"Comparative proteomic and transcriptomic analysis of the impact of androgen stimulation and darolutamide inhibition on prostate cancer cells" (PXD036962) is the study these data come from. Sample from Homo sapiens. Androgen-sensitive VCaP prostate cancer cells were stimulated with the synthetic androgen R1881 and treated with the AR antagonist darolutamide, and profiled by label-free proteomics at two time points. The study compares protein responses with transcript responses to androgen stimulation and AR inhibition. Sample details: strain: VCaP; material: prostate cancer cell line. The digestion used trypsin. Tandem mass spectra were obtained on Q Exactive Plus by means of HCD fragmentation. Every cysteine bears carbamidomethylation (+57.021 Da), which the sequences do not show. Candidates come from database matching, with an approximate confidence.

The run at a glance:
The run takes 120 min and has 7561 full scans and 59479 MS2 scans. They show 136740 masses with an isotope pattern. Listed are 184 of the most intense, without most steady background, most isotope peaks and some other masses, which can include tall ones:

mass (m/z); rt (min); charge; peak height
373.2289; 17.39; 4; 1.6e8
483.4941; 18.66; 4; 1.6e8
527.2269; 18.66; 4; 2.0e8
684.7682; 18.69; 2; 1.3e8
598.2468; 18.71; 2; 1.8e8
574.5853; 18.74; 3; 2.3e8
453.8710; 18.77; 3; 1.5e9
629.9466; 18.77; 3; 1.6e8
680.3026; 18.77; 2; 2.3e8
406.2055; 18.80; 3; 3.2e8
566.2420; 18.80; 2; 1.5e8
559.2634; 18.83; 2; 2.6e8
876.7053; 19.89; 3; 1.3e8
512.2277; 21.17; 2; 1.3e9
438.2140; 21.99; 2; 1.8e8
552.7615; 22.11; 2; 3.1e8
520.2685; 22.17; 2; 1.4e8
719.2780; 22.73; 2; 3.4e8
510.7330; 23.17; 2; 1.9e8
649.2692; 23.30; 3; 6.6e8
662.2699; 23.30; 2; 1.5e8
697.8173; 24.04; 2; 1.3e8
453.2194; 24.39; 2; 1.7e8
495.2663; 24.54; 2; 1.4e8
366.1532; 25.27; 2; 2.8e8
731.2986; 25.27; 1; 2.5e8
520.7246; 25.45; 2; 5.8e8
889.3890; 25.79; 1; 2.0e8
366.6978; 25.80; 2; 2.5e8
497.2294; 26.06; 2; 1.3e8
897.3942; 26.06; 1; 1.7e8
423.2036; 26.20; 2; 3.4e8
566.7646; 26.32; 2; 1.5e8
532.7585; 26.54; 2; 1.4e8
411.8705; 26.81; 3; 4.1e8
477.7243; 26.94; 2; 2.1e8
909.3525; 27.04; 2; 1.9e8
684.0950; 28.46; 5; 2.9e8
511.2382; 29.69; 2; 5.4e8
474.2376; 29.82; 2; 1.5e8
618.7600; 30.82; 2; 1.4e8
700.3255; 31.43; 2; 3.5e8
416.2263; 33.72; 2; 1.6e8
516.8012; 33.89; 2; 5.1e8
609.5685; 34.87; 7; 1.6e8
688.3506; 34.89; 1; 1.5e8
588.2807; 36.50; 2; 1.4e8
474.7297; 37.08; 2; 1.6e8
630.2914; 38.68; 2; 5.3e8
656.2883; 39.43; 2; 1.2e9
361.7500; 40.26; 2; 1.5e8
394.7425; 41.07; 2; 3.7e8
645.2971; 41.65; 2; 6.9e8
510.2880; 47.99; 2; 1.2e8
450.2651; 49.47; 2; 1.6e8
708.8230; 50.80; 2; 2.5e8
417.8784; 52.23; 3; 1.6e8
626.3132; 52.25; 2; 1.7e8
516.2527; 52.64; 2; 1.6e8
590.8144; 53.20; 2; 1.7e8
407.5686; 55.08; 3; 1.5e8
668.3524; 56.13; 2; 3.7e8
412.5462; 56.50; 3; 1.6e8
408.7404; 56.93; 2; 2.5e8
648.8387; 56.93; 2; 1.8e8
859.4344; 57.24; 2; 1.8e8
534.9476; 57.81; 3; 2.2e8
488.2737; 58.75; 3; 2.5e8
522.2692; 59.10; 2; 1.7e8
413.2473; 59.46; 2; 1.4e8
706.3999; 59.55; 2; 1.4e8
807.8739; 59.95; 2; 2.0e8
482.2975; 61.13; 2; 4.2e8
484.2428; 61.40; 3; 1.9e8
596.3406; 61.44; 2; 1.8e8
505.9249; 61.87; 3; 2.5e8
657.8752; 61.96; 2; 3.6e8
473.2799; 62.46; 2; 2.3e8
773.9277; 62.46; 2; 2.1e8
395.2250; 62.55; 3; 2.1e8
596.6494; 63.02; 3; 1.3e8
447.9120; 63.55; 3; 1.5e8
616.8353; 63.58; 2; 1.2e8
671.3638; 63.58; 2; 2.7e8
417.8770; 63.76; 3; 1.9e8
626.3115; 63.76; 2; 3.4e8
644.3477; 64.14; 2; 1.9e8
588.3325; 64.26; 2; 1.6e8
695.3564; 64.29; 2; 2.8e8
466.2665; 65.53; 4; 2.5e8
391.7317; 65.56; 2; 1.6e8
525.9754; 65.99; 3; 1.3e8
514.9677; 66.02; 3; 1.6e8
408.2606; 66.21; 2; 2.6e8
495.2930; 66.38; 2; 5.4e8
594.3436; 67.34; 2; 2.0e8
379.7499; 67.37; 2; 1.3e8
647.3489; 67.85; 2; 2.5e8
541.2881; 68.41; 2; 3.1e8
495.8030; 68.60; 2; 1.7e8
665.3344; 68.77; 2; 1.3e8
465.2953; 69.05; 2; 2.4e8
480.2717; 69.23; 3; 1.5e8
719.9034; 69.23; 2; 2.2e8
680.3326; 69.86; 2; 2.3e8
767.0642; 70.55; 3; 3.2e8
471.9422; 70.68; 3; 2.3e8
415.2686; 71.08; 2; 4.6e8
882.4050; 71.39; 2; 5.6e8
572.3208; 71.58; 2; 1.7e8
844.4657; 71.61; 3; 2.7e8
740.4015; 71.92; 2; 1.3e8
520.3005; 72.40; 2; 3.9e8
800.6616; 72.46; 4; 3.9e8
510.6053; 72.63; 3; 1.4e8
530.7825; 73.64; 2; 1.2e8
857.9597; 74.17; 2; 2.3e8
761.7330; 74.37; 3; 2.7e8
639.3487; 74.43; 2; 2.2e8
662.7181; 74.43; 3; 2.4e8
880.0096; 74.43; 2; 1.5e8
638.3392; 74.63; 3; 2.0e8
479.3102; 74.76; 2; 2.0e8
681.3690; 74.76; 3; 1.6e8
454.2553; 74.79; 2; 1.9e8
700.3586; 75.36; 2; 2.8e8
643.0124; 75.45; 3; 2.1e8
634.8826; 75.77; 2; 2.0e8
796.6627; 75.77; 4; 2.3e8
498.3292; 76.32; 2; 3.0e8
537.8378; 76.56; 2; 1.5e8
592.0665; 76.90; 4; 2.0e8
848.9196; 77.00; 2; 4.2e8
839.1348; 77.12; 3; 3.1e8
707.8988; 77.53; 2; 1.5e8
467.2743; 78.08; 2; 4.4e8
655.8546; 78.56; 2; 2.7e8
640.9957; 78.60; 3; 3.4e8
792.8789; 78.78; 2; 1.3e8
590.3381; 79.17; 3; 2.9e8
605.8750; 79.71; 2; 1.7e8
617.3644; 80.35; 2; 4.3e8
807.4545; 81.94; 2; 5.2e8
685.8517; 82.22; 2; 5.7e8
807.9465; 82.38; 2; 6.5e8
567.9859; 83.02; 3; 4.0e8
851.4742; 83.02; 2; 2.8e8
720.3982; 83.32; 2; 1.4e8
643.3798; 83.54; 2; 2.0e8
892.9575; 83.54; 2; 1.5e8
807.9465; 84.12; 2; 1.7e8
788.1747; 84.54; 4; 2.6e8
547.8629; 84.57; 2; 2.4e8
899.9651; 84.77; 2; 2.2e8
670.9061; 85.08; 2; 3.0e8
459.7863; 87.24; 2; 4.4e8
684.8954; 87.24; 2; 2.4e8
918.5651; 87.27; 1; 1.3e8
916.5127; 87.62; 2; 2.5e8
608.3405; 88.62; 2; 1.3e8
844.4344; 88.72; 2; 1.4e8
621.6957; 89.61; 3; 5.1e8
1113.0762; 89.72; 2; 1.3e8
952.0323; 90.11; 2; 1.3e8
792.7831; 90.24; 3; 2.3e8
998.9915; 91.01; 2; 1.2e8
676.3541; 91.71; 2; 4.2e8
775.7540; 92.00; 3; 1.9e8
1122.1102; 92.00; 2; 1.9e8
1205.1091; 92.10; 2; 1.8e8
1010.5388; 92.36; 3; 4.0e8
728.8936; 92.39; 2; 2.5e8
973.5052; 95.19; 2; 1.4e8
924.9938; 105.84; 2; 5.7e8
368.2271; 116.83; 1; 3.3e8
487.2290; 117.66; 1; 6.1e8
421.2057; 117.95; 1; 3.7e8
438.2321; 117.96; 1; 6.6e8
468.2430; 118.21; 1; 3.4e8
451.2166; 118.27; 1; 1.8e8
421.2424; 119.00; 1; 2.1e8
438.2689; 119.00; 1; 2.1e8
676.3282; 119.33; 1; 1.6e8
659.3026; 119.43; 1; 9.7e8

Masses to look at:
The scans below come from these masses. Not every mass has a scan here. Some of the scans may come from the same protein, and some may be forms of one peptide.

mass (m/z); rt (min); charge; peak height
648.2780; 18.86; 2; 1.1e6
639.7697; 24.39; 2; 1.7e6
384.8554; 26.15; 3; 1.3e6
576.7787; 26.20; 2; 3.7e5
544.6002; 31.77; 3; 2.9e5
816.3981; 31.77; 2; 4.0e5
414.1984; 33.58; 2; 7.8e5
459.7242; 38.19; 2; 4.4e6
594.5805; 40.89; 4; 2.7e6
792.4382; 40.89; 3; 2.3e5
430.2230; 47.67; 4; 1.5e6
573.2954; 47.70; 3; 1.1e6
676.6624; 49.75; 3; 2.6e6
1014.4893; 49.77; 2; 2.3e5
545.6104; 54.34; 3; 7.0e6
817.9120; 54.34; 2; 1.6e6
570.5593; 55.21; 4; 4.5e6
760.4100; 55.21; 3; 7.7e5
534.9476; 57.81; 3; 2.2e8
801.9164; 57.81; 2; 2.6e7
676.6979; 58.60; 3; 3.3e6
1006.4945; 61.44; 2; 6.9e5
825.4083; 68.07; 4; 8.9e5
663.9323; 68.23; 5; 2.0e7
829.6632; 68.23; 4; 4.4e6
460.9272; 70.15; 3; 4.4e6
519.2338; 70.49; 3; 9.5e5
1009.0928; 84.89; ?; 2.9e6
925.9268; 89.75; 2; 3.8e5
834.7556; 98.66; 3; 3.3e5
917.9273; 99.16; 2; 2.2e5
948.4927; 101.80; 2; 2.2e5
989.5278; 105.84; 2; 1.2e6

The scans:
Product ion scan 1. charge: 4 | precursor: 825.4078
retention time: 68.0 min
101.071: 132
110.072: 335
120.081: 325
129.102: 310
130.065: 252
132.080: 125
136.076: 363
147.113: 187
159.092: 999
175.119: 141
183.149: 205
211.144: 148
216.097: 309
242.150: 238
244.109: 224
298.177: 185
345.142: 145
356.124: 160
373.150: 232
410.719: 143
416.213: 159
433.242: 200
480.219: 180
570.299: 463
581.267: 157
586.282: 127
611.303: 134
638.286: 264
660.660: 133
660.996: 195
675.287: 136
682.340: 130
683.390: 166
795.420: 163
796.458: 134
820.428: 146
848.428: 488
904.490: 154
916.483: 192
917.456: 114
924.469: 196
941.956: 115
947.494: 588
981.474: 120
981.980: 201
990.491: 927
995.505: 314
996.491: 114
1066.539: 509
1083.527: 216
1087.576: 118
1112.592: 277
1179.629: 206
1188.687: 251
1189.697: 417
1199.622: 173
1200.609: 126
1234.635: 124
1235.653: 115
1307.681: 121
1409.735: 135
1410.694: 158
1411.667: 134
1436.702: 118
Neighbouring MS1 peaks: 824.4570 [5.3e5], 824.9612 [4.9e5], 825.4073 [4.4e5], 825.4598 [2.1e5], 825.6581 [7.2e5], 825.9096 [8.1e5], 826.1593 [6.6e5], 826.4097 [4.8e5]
Annotation:
imm. Q	101.071
imm. H	110.072
imm. F	120.081
y1-H2O	129.102
imm. Y	136.076
y1	147.113
imm. W	159.092
PI-CO internal	183.149
PI internal	211.144
QL internal	242.150
WG internal	244.109
WGE internal	373.150
y4-NH3	416.213
y4	433.242
b4	480.219
y5	570.299
b5	581.267
b6	638.286
y18+++	660.660
y18+++ isotope	660.996
y6	683.390
y7	796.458
a8	820.428
b8	848.428
y17++	941.956
b9	947.494
y18-H2O++	981.474
y18-NH3++	981.980
y18++	990.491
y20++	1083.527
y9	1087.576
y10	1234.635
Peptide call: VDHQTGPIVWGEPGTN(-17.03)GQHAFYQLIHQGTK
Estimated probability: 55%
Other possibilities: VDHQTGPIVWGEPGTNGQ(-17.03)HAFYQLIHQGTK, 15%
Source protein: Glucose-6-phosphate isomerase (GPI, P06744), if the peptide is right

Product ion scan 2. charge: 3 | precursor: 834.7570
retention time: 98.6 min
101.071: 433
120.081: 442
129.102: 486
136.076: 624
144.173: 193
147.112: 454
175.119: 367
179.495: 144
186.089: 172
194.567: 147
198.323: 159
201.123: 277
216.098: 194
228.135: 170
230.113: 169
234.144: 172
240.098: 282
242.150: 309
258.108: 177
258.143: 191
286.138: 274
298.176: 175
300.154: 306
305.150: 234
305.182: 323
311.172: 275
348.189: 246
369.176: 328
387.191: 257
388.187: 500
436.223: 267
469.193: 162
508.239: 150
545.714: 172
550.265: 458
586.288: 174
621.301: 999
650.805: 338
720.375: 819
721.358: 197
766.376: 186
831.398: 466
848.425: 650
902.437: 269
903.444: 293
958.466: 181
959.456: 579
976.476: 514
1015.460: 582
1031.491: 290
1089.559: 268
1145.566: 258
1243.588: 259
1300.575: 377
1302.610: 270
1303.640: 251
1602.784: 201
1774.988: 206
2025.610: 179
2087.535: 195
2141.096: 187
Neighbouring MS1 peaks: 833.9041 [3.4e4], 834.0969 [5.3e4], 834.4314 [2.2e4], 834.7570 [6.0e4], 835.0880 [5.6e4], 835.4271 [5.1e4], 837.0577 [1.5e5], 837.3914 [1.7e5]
Annotation:
imm. Q	101.071
y1-H2O	129.102
y1	147.112
AN internal	186.089
y2-NH3	201.123
QV internal	228.135
TQ internal	230.113
LQ internal	242.150
a3	258.143
b3	286.138
DAL internal	300.154
y3	305.182
b4-H2O	369.176
b4	387.191
y4	436.223
b10++	508.239
y5	550.265
b6	586.288
y6	621.301
b13++	650.805
y7	720.375
y8-NH3	831.398
y8	848.425
y9-H2O	958.466
y9-NH3	959.456
y9	976.476
b10	1015.460
y10	1089.559
b12	1243.588
Peptide call: DGLTQADKDALDGLLQQVANMSAK
Estimated probability: 99%
Source protein: RNA polymerase II elongation factor ELL (ELL, P55199)

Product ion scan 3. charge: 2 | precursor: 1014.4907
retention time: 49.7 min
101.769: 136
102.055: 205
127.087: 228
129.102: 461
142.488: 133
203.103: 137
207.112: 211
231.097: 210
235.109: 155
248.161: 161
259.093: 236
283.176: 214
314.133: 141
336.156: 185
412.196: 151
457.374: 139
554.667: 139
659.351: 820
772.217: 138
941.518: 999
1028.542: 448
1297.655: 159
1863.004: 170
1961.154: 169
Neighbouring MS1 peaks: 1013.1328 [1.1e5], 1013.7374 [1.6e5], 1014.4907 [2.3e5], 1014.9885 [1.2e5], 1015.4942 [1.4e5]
Annotation:
imm. E	102.055
y1-H2O	129.102
TE-CO internal	203.103
a2	207.112
TE internal	231.097
b2	235.109
y2	248.161
PGK internal	283.176
b3	336.156
PWQ internal	412.196
y5	659.351
y8	941.518
y9	1028.542
Peptide call: SFTETM(+15.99)SSLSPGKPWQTK
Estimated probability: 90%
Source protein: MYG1 exonuclease (MYG1, Q9HB07)

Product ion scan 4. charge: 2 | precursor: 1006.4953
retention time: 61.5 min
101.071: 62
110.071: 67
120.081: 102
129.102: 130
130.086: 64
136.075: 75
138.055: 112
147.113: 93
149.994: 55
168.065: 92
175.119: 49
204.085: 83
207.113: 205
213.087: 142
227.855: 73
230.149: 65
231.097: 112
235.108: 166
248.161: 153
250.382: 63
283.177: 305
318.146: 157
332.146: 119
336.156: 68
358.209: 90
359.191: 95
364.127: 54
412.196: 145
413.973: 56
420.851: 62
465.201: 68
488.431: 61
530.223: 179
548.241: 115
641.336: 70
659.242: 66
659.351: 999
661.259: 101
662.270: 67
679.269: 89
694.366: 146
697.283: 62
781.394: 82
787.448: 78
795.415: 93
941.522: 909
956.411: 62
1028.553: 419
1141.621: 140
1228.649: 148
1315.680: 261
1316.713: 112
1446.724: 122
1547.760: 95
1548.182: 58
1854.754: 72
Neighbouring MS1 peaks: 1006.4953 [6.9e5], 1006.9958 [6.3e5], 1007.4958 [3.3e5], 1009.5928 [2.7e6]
Compared with scan 3, the neutral mass is about 15.99 Da lighter. The peaks in common include that scan's b2, b3, y2, y5, y8 and y9.
Annotation:
imm. Q	101.071
imm. F	120.081
y1-H2O	129.102
y1-NH3	130.086
y1	147.113
a2	207.113
TE-H2O internal	213.087
y2-H2O	230.149
TE internal	231.097
b2	235.108
y2	248.161
PGK internal	283.177
b3-H2O	318.146
TET internal	332.146
b3	336.156
y3-H2O	358.209
y3-NH3	359.191
PWQ internal	412.196
b4	465.201
b5-H2O	548.241
y5-H2O	641.336
y5	659.351
b6-H2O	679.269
PGKPWQ internal	694.366
b6	697.283
y6	787.448
y8	941.522
y9	1028.553
y10	1141.621
y13	1446.724
Peptide call: SFTETMSSLSPGKPWQTK
Estimated probability: 99%
Source protein: MYG1 exonuclease (MYG1, Q9HB07)

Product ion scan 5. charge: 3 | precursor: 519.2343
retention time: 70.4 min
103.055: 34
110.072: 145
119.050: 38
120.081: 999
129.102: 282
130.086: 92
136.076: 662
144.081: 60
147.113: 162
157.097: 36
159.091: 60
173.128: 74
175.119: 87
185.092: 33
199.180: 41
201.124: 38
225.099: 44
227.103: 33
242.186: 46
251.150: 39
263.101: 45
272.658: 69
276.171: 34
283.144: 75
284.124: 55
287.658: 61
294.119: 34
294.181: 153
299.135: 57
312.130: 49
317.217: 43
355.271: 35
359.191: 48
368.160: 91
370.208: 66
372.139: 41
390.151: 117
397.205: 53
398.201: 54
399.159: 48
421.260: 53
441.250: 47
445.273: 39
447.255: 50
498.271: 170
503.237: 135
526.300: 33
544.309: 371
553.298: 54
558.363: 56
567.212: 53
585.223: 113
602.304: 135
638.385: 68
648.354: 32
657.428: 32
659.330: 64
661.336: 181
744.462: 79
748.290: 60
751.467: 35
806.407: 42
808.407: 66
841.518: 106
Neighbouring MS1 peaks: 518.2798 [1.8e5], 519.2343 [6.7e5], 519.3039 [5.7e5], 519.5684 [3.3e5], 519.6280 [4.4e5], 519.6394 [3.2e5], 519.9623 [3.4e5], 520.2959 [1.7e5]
Annotation:
imm. H	110.072
imm. F	120.081
y1-H2O	129.102
y1-NH3	130.086
imm. Y	136.076
y1	147.113
SH internal	225.099
y2-H2O	276.171
b3-H2O	294.119
y2	294.181
b3	312.130
FYG internal	368.160
b4	399.159
y3	441.250
y4	498.271
b6-H2O	567.212
b6	585.223
y5	661.336
b7	748.290
y6	808.407
Peptide call: SSHSN(+0.98)AYFYGFFK
Estimated probability: 98%
Source protein: CAAX prenyl protease 1 homolog (ZMPSTE24, O75844)

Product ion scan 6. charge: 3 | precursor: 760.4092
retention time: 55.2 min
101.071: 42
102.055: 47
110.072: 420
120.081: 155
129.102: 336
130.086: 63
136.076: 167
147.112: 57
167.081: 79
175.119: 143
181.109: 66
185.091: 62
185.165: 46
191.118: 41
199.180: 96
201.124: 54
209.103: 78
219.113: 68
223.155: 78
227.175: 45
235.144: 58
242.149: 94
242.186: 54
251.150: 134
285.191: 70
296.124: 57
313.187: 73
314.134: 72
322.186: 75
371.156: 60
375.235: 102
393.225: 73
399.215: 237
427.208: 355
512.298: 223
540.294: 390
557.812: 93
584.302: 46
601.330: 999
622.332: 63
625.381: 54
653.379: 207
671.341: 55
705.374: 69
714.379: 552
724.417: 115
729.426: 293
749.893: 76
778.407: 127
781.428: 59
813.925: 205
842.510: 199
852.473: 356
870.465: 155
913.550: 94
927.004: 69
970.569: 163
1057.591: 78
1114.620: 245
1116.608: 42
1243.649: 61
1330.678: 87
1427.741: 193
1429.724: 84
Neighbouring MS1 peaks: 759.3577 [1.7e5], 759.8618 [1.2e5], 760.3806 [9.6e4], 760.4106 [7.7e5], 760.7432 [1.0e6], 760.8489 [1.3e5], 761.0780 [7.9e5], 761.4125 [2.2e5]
Annotation:
imm. E	102.055
imm. H	110.072
imm. F	120.081
PS-H2O internal	167.081
y1	175.119
AH-CO internal	181.109
PS internal	185.091
a2	191.118
LI-CO internal	199.180
LS internal	201.124
AH internal	209.103
b2	219.113
HL-CO internal	223.155
LI internal	227.175
IAG internal	242.149
LK internal	242.186
HL internal	251.150
PSE-H2O internal	296.124
IAGA internal	313.187
PSE internal	314.134
AHL internal	322.186
PSEG internal	371.156
y3	375.235
AAHL internal	393.225
a4	399.215
b4	427.208
a5	512.298
b5	540.294
y11++	557.812
y5-NH3	584.302
y5	601.330
y12++	622.332
a6	625.381
b6	653.379
y14-H2O++	705.374
y14++	714.379
b7	724.417
y6	729.426
y15++	749.893
y16++	778.407
b8	781.428
y17++	813.925
y7	842.510
b9	852.473
y18++	870.465
y8	913.550
y19++	927.004
y9	970.569
y10	1057.591
y11	1114.620
y12	1243.649
y13	1330.678
y14	1427.741
Peptide call: FAAHLIAGAPSEGSGALKPELSR
Estimated probability: 99%
Source protein: Nucleolar complex protein 3 homolog (NOC3L, Q8WTT2)

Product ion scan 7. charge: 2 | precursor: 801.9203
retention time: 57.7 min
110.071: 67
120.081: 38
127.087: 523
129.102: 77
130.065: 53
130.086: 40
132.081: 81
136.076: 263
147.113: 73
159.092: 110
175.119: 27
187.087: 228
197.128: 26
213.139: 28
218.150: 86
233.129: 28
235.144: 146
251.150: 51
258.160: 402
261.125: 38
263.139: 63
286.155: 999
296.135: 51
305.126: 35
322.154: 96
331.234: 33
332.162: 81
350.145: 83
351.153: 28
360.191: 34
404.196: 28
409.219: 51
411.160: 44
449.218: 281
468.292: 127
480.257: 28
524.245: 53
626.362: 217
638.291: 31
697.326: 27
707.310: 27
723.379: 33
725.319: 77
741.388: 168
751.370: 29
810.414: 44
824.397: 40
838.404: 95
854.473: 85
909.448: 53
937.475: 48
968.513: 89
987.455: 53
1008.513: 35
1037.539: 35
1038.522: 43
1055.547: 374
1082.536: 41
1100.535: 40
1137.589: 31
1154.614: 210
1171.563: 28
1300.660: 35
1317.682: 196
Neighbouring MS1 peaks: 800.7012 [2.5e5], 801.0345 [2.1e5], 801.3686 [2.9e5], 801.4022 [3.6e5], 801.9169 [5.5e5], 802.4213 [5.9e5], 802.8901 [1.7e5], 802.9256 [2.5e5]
Annotation:
imm. H	110.071
y1-H2O	129.102
y1-NH3	130.086
imm. Y	136.076
y1	147.113
imm. W	159.092
y2	218.150
YV-CO internal	235.144
HI internal	251.150
a2	258.160
YV internal	263.139
b2	286.155
GTH internal	296.135
y3	331.234
GTHI internal	409.219
DGTH internal	411.160
b3	449.218
y4	468.292
y6	626.362
y7-H2O	723.379
y7	741.388
y8	854.473
y9	968.513
y10-H2O	1037.539
y10-NH3	1038.522
y10	1055.547
y11-NH3	1137.589
y11	1154.614
y12-NH3	1300.660
y12	1317.682
Peptide call: VWYVSNIDGTHIAK
Estimated probability: 99%
Source protein: Glucose-6-phosphate isomerase (GPI, P06744)

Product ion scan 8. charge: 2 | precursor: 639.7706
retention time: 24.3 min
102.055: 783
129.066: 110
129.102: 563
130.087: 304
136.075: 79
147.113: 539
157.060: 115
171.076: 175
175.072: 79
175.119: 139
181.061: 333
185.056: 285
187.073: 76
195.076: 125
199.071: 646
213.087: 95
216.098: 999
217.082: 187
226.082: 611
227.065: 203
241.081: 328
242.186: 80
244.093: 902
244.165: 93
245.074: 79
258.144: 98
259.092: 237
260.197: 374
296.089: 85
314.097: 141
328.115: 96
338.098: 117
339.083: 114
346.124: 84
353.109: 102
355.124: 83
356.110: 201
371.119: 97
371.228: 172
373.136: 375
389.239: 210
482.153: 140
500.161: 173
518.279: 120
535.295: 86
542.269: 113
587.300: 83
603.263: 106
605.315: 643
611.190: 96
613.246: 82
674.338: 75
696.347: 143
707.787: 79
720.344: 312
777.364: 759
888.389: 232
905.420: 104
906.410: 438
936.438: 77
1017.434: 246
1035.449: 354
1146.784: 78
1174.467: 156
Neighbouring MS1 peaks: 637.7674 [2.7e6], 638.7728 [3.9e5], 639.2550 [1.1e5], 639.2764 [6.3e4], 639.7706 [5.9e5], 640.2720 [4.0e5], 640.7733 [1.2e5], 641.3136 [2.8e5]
Annotation:
imm. E	102.055
y1-H2O	129.102
y1-NH3	130.087
y1	147.113
EG internal	187.073
SE-H2O internal	199.071
a2	216.098
SE internal	217.082
b2-H2O	226.082
b2-NH3	227.065
EE-H2O internal	241.081
y2-H2O	242.186
b2	244.093
EE internal	259.092
y2	260.197
SEE-H2O internal	328.115
SEE internal	346.124
b3-H2O	355.124
b3-NH3	356.110
y3-H2O	371.228
b3	373.136
y3	389.239
y4	518.279
y5-H2O	587.300
y5	605.315
y6	720.344
y7	777.364
y8-H2O	888.389
y8	906.410
y9-H2O	1017.434
y9	1035.449
Peptide call: NEEEGN(+0.98)SEEIK
Estimated probability: 99%
Source protein: CAAX prenyl protease 1 homolog (ZMPSTE24, O75844)

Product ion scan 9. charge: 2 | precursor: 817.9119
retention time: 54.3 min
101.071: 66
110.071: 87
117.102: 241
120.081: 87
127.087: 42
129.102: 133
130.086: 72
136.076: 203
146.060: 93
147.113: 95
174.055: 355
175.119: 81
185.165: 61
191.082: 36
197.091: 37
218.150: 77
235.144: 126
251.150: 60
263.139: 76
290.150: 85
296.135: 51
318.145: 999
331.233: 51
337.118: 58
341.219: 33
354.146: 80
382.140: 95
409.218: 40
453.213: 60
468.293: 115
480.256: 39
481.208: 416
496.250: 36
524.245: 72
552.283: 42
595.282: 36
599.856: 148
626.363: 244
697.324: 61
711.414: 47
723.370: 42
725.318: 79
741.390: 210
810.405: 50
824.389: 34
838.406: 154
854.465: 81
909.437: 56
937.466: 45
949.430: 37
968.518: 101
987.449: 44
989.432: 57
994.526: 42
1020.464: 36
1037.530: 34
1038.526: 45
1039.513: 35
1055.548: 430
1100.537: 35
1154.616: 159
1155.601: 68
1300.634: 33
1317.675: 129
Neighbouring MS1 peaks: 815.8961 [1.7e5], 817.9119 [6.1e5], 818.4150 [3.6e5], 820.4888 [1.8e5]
Compared with scan 7, this peptide measures about 31.98 Da heavier. Recurring here: scan 7's y4, y6, y7, y8, y9, y10, y11 and y12. Shifted by that mass: that scan's b2 to 318.145, b3 to 481.208.
Annotation:
imm. H	110.071
y1-H2O	129.102
y1-NH3	130.086
imm. Y	136.076
y1	147.113
y2	218.150
YV-CO internal	235.144
HI internal	251.150
YV internal	263.139
a2	290.150
GTH internal	296.135
b2	318.145
y3	331.233
W(+31.99)Y-CO internal	354.146
W(+31.99)Y internal	382.140
GTHI internal	409.218
a3	453.213
y4	468.293
b3	481.208
y6	626.363
y7	741.390
y8	854.465
y9	968.518
y10-H2O	1037.530
y10-NH3	1038.526
y10	1055.548
y11	1154.616
y12	1317.675
Peptide call: VW(+31.99)YVSNIDGTHIAK
Estimated probability: 90%
Source protein: Glucose-6-phosphate isomerase (GPI, P06744)

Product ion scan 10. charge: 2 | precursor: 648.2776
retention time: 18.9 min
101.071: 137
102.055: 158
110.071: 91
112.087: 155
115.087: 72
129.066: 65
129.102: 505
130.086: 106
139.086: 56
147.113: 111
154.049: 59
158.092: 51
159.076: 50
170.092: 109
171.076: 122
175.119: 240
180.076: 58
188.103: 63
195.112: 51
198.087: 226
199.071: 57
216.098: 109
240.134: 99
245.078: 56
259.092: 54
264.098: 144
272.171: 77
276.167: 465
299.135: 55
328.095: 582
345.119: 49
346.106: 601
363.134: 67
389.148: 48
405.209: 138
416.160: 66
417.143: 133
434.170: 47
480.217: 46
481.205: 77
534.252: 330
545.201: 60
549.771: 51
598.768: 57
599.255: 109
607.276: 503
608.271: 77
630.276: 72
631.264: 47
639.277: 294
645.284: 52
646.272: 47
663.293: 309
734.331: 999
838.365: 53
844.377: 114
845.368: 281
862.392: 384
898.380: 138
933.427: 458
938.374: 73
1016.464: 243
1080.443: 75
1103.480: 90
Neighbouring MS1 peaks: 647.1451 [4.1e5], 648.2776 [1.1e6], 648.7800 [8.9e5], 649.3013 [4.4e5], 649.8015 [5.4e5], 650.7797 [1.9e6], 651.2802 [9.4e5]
Annotation:
a1	101.071
imm. E	102.055
imm. R-NH3	112.087
y1-NH3	158.092
y1	175.119
a2	188.103
b2-H2O	198.087
b2-NH3	199.071
b2	216.098
EE internal	259.092
y2	276.167
b3-CH4SO	299.135
b3-H2O	345.119
b3-NH3	346.106
b3	363.134
y3	405.209
b4-H2O	416.160
b4-NH3	417.143
b4	434.170
y4	534.252
b5-NH3	545.201
p-H2O++	639.277
y5-H2O	645.284
y5-NH3	646.272
y5	663.293
y6	734.331
y7-H2O	844.377
y7-NH3	845.368
y7	862.392
y8	933.427
y9-CH4SO	1016.464
Peptide call: QSM(+15.99)AQAEEETR
Estimated probability: 99%
Source protein: RNA polymerase II elongation factor ELL (ELL, P55199)

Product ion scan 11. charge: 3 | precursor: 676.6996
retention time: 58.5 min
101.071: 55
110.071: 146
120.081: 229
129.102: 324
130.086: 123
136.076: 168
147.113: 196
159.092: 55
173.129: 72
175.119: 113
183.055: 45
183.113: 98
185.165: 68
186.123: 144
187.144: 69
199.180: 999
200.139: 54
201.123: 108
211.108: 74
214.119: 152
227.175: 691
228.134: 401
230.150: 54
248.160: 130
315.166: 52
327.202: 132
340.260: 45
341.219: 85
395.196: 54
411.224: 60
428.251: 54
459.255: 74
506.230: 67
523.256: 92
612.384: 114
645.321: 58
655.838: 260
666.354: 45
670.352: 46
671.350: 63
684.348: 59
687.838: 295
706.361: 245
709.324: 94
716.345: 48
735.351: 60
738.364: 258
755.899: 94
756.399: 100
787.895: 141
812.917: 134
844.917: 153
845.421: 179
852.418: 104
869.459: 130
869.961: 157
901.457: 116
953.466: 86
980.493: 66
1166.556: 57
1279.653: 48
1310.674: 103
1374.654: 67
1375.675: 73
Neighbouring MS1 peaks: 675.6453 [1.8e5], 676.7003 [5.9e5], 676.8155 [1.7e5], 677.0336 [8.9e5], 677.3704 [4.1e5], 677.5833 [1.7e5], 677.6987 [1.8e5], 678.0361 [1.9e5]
Annotation:
imm. Q	101.071
y1-H2O	129.102
y1-NH3	130.086
y1	147.113
VT-CO internal	173.129
VT-H2O internal	183.113
NV-CO internal	186.123
a2	199.180
LN-CO internal	200.139
VT internal	201.123
NV internal	214.119
b2	227.175
LN internal	228.134
y2-H2O	230.150
y2	248.160
NVT internal	315.166
LNV internal	327.202
b3	340.260
LLN internal	341.219
y3	395.196
LNVT internal	428.251
y4-CH4SO	459.255
y4-NH3	506.230
y4	523.256
y6-CH4SO	645.321
y12-CH4SO++	655.838
PTVRPD internal	666.354
y12++	687.838
y13-CH4SO++	706.361
y6	709.324
y13++	738.364
y14-CH4SO++	755.899
y14-CH4SO++ isotope	756.399
y14++	787.895
y15-CH4SO++	812.917
y15++	844.917
y15++ isotope	845.421
y16-CH4SO++	869.459
y16-CH4SO++ isotope	869.961
y16++	901.457
y12-CH4SO	1310.674
y12	1374.654
Peptide call: LLLNVTPTVRPDADQM(+15.99)TK
Estimated probability: 99%
Source protein: SCY1-like protein 2 (SCYL2, Q6P3W7)

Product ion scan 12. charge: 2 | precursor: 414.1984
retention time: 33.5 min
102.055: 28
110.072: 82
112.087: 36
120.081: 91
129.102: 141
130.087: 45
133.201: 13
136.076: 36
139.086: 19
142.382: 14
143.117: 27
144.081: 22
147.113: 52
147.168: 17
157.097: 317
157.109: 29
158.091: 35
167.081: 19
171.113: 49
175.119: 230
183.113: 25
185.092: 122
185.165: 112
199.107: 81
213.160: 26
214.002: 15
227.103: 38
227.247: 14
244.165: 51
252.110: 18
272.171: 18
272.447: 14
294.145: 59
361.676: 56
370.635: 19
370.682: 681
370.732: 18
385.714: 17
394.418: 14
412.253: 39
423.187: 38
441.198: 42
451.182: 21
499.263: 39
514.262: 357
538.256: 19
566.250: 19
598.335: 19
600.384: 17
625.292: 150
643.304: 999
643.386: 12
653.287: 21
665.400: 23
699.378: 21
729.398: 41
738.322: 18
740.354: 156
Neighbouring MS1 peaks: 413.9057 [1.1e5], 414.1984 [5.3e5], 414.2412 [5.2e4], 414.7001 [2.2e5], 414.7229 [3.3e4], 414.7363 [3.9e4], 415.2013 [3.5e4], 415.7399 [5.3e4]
Annotation:
imm. E	102.055
imm. R-NH3	112.087
a2	157.097
y1-H2O	157.109
y1-NH3	158.091
b2-H2O	167.081
y1	175.119
b2	185.092
PE-CO internal	199.107
PE internal	227.103
y6-H2O++	361.676
y6++	370.682
y4	514.262
PED(-18.01)LE internal	566.250
y5-H2O	625.292
y5	643.304
y6	740.354
Peptide call: SPED(-18.01)LER
Estimated probability: 70%
Other possibilities: SPEDLE(-18.01)R, 15%
Source protein: Glucose-6-phosphate isomerase (GPI, P06744) (or a close relative)

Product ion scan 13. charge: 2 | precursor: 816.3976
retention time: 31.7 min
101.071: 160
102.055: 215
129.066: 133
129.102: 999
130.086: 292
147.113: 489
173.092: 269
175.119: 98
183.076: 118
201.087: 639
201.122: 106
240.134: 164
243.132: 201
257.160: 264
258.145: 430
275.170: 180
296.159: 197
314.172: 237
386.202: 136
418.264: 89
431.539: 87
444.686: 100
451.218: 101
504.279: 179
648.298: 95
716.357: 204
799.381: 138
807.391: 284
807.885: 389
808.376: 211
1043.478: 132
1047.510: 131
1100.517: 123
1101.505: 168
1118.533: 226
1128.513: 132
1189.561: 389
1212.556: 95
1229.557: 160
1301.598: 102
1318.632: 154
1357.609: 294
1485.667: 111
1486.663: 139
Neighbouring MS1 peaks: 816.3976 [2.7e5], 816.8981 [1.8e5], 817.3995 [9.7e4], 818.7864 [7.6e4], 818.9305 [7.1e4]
Annotation:
imm. Q	101.071
a1	102.055
y1-H2O	129.102
y1-NH3	130.086
y1	147.113
a2	173.092
b2-H2O	183.076
b2	201.087
LE internal	243.132
y2-H2O	257.160
y2-NH3	258.145
y2	275.170
b3-H2O	296.159
b3	314.172
y3-NH3	386.202
y7-NH3++	451.218
y4	504.279
y12++	716.357
p-H2O++	807.391
p-NH3++	807.885
y8	1047.510
y9-H2O	1100.517
y9-NH3	1101.505
y9	1118.533
b10	1128.513
y10	1189.561
b11-NH3	1212.556
b11	1229.557
y11-NH3	1301.598
y11	1318.632
b12	1357.609
b13	1485.667
b13 isotope	1486.663
Peptide call: EALEAAEREETQQK
Estimated probability: 99%
Source protein: Homer protein homolog 3 (HOMER3, Q9NSC5)

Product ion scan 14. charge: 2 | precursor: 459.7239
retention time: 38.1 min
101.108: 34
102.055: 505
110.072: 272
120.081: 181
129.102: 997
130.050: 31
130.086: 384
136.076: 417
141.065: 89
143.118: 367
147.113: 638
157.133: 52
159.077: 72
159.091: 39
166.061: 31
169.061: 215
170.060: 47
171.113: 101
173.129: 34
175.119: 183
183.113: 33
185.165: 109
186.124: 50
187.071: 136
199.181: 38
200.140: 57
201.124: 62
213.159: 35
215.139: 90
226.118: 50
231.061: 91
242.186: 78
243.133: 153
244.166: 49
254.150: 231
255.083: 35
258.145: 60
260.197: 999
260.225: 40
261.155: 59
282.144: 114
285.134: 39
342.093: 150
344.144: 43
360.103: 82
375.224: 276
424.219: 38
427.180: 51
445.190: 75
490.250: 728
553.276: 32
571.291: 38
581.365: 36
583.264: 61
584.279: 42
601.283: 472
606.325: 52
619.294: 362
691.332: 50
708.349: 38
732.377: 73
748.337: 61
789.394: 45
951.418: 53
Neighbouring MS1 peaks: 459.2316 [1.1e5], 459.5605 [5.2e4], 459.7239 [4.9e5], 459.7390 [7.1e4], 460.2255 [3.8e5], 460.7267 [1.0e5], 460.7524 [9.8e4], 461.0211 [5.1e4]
Annotation:
imm. K	101.108
a1	102.055
y1-H2O	129.102
y1-NH3	130.086
GL-CO internal	143.118
y1	147.113
a2	159.077
b2-H2O	169.061
GL internal	171.113
b2	187.071
LE-CO internal	215.139
N(+0.98)D internal	231.061
y2-H2O	242.186
LE internal	243.133
y2	260.197
b3-H2O	282.144
EN(+0.98)D-H2O internal	342.093
N(+0.98)DL internal	344.144
EN(+0.98)D internal	360.103
y3	375.224
y4	490.250
y5-H2O	601.283
y5	619.294
y6	732.377
y7	789.394
Peptide call: EGLEN(+0.98)DLK
Estimated probability: 99%
Source protein: Programmed cell death 6-interacting protein (PDCD6IP, Q8WUM4)

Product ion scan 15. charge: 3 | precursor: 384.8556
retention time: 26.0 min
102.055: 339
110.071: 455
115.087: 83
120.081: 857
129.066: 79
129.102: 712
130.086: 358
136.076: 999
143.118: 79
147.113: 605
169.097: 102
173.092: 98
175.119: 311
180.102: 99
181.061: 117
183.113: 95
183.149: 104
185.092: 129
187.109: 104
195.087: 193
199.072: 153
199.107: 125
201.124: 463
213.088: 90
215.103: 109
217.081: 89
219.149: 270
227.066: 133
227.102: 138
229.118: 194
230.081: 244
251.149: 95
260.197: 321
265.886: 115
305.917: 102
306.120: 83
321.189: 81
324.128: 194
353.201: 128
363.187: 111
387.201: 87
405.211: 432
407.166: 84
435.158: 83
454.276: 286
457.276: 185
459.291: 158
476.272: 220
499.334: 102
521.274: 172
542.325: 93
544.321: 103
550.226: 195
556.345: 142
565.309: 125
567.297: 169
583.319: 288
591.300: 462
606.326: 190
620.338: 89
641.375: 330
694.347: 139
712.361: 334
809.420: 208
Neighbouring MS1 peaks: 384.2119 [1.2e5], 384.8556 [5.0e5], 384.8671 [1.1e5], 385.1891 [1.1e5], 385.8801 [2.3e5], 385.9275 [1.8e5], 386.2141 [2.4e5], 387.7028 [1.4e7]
Annotation:
imm. E	102.055
imm. H	110.071
y1-H2O	129.102
y1-NH3	130.086
y1	147.113
a2	201.124
b2	229.118
y2	260.197
EGH-H2O internal	306.120
EGH internal	324.128
y7++	405.211
y4	454.276
PEEGH internal	550.226
y5-H2O	565.309
y5	583.319
y6-H2O	694.347
y6	712.361
y7	809.420
Peptide call: VEDPEEGHLK
Estimated probability: 99%
Source protein: Polypeptide N-acetylgalactosaminyltransferase 11 (GALNT11, Q8NCW6)

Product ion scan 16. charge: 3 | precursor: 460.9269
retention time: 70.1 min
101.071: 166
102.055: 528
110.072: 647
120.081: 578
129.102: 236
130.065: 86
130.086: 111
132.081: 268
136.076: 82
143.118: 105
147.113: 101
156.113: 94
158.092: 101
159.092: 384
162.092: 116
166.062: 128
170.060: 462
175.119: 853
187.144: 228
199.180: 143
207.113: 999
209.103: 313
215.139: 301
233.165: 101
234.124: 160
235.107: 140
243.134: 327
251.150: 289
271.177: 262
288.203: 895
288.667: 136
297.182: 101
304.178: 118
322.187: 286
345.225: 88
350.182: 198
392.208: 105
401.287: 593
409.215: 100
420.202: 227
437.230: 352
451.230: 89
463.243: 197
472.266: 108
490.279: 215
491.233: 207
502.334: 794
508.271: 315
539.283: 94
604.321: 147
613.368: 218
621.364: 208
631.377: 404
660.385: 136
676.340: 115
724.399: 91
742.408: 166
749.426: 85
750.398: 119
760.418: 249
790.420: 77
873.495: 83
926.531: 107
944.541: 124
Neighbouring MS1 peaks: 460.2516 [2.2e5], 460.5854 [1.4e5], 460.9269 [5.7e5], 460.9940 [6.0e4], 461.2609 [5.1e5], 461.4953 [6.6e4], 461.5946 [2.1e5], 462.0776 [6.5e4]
Annotation:
imm. E	102.055
imm. H	110.072
y1-NH3	158.092
imm. W	159.092
y1	175.119
TI-CO internal	187.144
HA internal	209.103
TI internal	215.139
LE internal	243.134
IH internal	251.150
y2-NH3	271.177
y2	288.203
IHA internal	322.187
y3	401.287
b3	437.230
HALE internal	451.230
y4	502.334
b4	508.271
y5-H2O	613.368
y5	631.377
y6-H2O	742.408
b6	750.398
y6	760.418
y7	873.495
y8-H2O	926.531
y8	944.541
Peptide call: WIHALEETILR
Estimated probability: 99%
Source protein: Oxysterol-binding protein-related protein 9 (OSBPL9, Q96SU4)

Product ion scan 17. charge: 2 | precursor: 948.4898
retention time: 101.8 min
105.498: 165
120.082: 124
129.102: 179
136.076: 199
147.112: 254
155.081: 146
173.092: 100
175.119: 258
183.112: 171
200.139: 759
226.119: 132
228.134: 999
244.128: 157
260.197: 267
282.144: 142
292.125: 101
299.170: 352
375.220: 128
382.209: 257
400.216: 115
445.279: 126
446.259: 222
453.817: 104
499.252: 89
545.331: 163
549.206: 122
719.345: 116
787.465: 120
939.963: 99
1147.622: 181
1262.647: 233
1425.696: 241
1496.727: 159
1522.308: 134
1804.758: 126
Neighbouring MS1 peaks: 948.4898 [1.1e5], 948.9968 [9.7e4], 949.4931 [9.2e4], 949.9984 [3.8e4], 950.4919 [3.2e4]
Annotation:
imm. F	120.082
y1-H2O	129.102
imm. Y	136.076
y1	147.112
AT-H2O internal	155.081
AT internal	173.092
a2	200.139
ATA-H2O internal	226.119
b2	228.134
ATA internal	244.128
y2	260.197
b3-NH3	282.144
b3	299.170
y3	375.220
b4-H2O	382.209
b4	400.216
y4	446.259
y5	545.331
y7	787.465
p-NH3++	939.963
y10	1147.622
y11	1262.647
Peptide call: NLATAYDNFVELVAN(+0.98)LK
Estimated probability: 99%
Source protein: Programmed cell death 6-interacting protein (PDCD6IP, Q8WUM4)

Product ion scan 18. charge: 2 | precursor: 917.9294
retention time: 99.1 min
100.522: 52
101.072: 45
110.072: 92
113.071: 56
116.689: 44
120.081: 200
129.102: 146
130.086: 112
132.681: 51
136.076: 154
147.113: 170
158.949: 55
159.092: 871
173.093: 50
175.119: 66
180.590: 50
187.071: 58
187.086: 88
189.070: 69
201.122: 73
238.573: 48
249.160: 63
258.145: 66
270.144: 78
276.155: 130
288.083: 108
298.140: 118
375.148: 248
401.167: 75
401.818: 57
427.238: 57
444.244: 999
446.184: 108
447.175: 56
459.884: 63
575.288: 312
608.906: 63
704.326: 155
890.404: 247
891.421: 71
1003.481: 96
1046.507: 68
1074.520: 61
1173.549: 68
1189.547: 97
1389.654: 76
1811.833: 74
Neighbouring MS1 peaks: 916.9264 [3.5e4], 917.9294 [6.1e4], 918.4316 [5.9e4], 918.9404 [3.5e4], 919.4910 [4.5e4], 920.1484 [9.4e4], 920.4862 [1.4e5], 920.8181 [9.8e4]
Annotation:
y1-H2O	129.102
y1-NH3	130.086
y1	147.113
imm. W	159.092
DA internal	187.071
b2	189.070
SL internal	201.122
y2-H2O	258.145
y2	276.155
PAE internal	298.140
b3	375.148
y4	444.244
b4	446.184
y5	575.288
y6	704.326
y7	890.404
y8	1003.481
y9	1074.520
y10	1189.547
y12	1389.654
Peptide call: GMWASLDALWEMPAEK
Estimated probability: 99%
Source protein: CAAX prenyl protease 1 homolog (ZMPSTE24, O75844)

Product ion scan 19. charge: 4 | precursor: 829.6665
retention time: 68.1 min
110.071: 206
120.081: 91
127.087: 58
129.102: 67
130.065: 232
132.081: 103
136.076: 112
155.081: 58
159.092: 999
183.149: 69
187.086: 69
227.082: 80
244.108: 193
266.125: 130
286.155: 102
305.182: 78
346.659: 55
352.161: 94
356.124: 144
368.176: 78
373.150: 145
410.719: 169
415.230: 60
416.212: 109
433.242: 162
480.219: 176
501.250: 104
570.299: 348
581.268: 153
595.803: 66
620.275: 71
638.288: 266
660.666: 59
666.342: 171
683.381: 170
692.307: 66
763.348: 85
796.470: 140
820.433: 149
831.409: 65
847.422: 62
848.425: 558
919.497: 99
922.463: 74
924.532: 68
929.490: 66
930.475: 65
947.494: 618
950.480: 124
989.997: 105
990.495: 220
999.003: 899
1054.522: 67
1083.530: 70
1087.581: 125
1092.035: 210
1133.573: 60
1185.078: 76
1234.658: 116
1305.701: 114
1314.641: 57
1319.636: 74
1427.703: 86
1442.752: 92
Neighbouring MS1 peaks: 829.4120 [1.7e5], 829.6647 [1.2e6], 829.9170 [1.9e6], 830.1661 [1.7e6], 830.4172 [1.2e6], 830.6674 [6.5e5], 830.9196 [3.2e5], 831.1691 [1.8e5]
Annotation:
imm. H	110.071
imm. F	120.081
GP-CO internal	127.087
y1-H2O	129.102
imm. Y	136.076
GP internal	155.081
imm. W	159.092
WG internal	244.108
HQ internal	266.125
VW internal	286.155
y3	305.182
b3	352.161
b7++	368.176
WGE internal	373.150
y4-H2O	415.230
y4-NH3	416.212
y4	433.242
b4	480.219
y5	570.299
b5	581.268
b11++	595.803
b6-H2O	620.275
b6	638.288
y18+++	666.342
y6	683.381
y7	796.470
a8	820.433
b8	848.425
a9	919.497
y8	924.532
b9-H2O	929.490
b9-NH3	930.475
b9	947.494
y17++	950.480
y18-H2O++	989.997
y18-NH3++	990.495
y18++	999.003
y19-H2O++	1054.522
y20-NH3++	1083.530
y9	1087.581
y20++	1092.035
b10	1133.573
y21++	1185.078
y10	1234.658
y11	1305.701
b12	1319.636
y12	1442.752
Peptide call: VDHQTGPIVWGEPGTNGQHAFYQLIHQGTK
Estimated probability: 99%
Source protein: Glucose-6-phosphate isomerase (GPI, P06744)

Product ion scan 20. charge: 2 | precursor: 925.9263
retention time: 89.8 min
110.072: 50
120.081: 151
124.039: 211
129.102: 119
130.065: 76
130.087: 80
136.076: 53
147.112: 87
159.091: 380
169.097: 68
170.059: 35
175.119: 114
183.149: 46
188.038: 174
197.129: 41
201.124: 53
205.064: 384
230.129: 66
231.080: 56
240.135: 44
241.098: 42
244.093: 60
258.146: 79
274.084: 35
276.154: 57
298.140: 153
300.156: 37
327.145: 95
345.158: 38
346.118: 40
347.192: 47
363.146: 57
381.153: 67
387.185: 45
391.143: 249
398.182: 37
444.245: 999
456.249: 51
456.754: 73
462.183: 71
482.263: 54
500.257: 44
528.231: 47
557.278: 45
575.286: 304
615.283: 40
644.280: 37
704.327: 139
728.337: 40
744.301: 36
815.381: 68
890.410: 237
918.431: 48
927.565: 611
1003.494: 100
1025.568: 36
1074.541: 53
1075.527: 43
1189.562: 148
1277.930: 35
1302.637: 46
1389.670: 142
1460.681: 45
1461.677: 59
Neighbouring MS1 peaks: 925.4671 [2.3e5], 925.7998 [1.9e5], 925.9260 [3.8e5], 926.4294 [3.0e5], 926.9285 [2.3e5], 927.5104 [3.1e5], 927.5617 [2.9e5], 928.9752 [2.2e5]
Relative to scan 18, the neutral mass is about 15.99 Da heavier. Recurring here: scan 18's y2, y4, y5, y6, y7, y8, y10 and y12. Moved by the same mass: that scan's b2 to 205.064, b3 to 391.143, b4 to 462.183.
Annotation:
y1-H2O	129.102
y1-NH3	130.087
y1	147.112
imm. W	159.091
PA internal	169.097
SL internal	201.124
b2	205.064
y2-H2O	258.146
y2	276.154
PAE internal	298.140
LDA internal	300.156
b3-CH4SO	327.145
WAS internal	345.158
y3	347.192
a3	363.146
ASLD internal	387.185
b3	391.143
b4-CH4SO	398.182
y4	444.245
b4	462.183
y5-H2O	557.278
y5	575.286
b6-H2O	644.280
y6	704.327
y14-NH3++	815.381
y7	890.410
y8	1003.494
y10	1189.562
y11	1302.637
y12	1389.670
Peptide call: GM(+15.99)WASLDALWEMPAEK
Estimated probability: 99%
Source protein: CAAX prenyl protease 1 homolog (ZMPSTE24, O75844)

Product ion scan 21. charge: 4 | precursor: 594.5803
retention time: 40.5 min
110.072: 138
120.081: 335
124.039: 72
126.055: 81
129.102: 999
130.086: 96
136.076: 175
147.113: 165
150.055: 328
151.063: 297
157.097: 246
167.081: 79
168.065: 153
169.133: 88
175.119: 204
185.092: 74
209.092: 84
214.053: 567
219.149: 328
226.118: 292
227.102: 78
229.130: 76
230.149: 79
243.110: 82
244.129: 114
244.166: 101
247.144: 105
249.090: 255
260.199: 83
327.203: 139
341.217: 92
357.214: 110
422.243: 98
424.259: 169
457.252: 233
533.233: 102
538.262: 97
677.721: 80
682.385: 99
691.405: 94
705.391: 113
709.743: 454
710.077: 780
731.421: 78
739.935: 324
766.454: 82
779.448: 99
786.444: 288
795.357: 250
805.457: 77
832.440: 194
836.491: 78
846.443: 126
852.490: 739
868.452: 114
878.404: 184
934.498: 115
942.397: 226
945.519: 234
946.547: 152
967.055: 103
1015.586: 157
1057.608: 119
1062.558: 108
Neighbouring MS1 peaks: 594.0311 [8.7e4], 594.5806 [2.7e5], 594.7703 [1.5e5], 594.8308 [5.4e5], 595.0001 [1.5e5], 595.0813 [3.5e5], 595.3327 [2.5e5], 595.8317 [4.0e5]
Annotation:
y1	175.119
b2-CH4SO	185.092
y4++	229.130
b2	249.090
PTK internal	327.203
y4	457.252
y13++	691.405
b7-CH4SO	705.391
y20+++	709.743
y20+++ isotope	710.077
y14-NH3++	731.421
y14++	739.935
y7	766.454
y16++	852.490
y18++	967.055
y19++	1015.586
y10	1057.608
Peptide call: TM(+15.99)PPTKPQPPARPPPPVLPANR
Estimated probability: 90%
Source protein: Programmed cell death 6-interacting protein (PDCD6IP, Q8WUM4)

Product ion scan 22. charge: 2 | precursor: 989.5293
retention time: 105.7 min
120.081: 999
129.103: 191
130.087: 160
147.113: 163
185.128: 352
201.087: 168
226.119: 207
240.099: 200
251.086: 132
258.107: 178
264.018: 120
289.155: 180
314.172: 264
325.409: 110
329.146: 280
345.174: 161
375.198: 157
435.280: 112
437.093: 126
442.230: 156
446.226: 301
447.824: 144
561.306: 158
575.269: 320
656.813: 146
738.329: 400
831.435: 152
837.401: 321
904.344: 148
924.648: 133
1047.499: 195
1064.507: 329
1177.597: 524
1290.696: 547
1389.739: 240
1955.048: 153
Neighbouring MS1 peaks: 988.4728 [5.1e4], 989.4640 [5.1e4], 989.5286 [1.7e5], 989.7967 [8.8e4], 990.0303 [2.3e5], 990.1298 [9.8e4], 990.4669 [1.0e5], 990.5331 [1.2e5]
Annotation: none
Peptide call: not identified

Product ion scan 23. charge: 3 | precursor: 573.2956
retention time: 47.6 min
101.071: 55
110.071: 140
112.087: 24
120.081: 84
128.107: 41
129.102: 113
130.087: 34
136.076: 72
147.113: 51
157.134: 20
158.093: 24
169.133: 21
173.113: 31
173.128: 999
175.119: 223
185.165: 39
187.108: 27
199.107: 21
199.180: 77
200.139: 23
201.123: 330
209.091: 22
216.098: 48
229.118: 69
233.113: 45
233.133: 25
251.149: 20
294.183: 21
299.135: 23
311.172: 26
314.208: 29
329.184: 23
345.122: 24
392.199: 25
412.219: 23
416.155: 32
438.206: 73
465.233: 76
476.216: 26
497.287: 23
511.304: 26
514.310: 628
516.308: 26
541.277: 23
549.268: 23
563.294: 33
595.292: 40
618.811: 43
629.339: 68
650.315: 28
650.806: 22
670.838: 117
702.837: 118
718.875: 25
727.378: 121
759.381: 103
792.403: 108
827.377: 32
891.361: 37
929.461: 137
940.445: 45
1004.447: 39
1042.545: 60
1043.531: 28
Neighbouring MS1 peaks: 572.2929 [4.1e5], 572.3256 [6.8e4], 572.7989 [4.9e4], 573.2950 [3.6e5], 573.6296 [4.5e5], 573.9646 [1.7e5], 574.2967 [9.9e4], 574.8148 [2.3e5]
Annotation:
imm. Q	101.071
imm. H	110.071
imm. R-NH3	112.087
imm. Y	136.076
y1-NH3	158.093
a2	173.128
y1	175.119
b2	201.123
SQ internal	216.098
LH internal	251.149
LSQ-H2O internal	311.172
b3	314.208
LSQ internal	329.184
HYD internal	416.155
y7++	465.233
LSQM(+15.99) internal	476.216
y4-NH3	497.287
y4	514.310
y9-CH4SO++	563.294
y9++	595.292
y5	629.339
y10-H2O++	650.315
y10-NH3++	650.806
y11-CH4SO++	670.838
y11++	702.837
y12-CH4SO++	727.378
y12++	759.381
y6	792.403
y7	929.461
y8	1042.545
Peptide call: SLLSQM(+15.99)LHYDPNKR
Estimated probability: 99%
Source protein: Cyclin-dependent kinase 2 (CDK2, P24941)

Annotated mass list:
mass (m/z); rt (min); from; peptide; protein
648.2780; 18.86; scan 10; QSM(+15.99)AQAEEETR; ELL
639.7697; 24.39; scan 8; NEEEGN(+0.98)SEEIK; ZMPSTE24
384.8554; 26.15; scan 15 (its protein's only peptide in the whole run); VEDPEEGHLK; GALNT11 (rests on one peptide)
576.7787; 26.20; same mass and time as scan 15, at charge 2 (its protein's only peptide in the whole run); VEDPEEGHLK; GALNT11 (rests on one peptide)
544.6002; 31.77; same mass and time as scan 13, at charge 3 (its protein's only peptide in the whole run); EALEAAEREETQQK; HOMER3 (rests on one peptide)
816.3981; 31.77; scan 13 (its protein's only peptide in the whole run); EALEAAEREETQQK; HOMER3 (rests on one peptide)
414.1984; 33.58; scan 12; SPED(-18.01)LER (site uncertain); GPI (or a close relative)
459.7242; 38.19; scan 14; EGLEN(+0.98)DLK; PDCD6IP
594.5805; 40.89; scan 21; TM(+15.99)PPTKPQPPARPPPPVLPANR; PDCD6IP
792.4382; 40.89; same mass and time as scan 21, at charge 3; TM(+15.99)PPTKPQPPARPPPPVLPANR; PDCD6IP
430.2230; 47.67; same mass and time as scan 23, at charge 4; SLLSQM(+15.99)LHYDPNKR; CDK2
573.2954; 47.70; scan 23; SLLSQM(+15.99)LHYDPNKR; CDK2
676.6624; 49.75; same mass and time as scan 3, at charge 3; SFTETM(+15.99)SSLSPGKPWQTK; MYG1
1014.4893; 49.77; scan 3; SFTETM(+15.99)SSLSPGKPWQTK; MYG1
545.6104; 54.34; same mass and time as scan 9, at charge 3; VW(+31.99)YVSNIDGTHIAK; GPI
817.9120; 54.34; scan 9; VW(+31.99)YVSNIDGTHIAK; GPI
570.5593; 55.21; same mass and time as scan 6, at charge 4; FAAHLIAGAPSEGSGALKPELSR; NOC3L
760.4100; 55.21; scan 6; FAAHLIAGAPSEGSGALKPELSR; NOC3L
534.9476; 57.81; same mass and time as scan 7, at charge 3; VWYVSNIDGTHIAK; GPI
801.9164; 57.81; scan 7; VWYVSNIDGTHIAK; GPI
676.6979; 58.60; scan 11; LLLNVTPTVRPDADQM(+15.99)TK; SCYL2
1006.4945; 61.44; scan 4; SFTETMSSLSPGKPWQTK; MYG1
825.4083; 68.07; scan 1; VDHQTGPIVWGEPGTN(-17.03)GQHAFYQLIHQGTK (uncertain); GPI, if the peptide is right
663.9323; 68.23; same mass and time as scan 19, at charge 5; VDHQTGPIVWGEPGTNGQHAFYQLIHQGTK; GPI
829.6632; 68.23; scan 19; VDHQTGPIVWGEPGTNGQHAFYQLIHQGTK; GPI
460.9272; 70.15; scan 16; WIHALEETILR; OSBPL9
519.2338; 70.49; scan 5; SSHSN(+0.98)AYFYGFFK; ZMPSTE24
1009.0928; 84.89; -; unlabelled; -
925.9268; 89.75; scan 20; GM(+15.99)WASLDALWEMPAEK; ZMPSTE24
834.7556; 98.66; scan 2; DGLTQADKDALDGLLQQVANMSAK; ELL
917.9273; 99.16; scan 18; GMWASLDALWEMPAEK; ZMPSTE24
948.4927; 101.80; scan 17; NLATAYDNFVELVAN(+0.98)LK; PDCD6IP
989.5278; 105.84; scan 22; unlabelled; -

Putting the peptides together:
- Scans 2 and 10: 2 peptides of RNA polymerase II elongation factor ELL (ELL, P55199). These scans cover residues 132-142 and 232-255 of its 621 residues.
- Scans 5, 8, 18 and 20: 3 peptides of CAAX prenyl protease 1 homolog (ZMPSTE24, O75844). These scans cover residues 2-17, 261-273 and 304-314 of its 475 residues.
- Scans 7, 9, 12 and 19: 3 peptides of Glucose-6-phosphate isomerase (GPI, P06744). These scans cover residues 181-194, 371-400 and 455-461 of its 558 residues. 1 of the peptides could also come from a close relative. Scan 1 may belong here too.
- Scans 14, 17 and 21: 3 peptides of Programmed cell death 6-interacting protein (PDCD6IP, Q8WUM4). These scans cover residues 567-574, 655-671 and 746-767 of its 868 residues.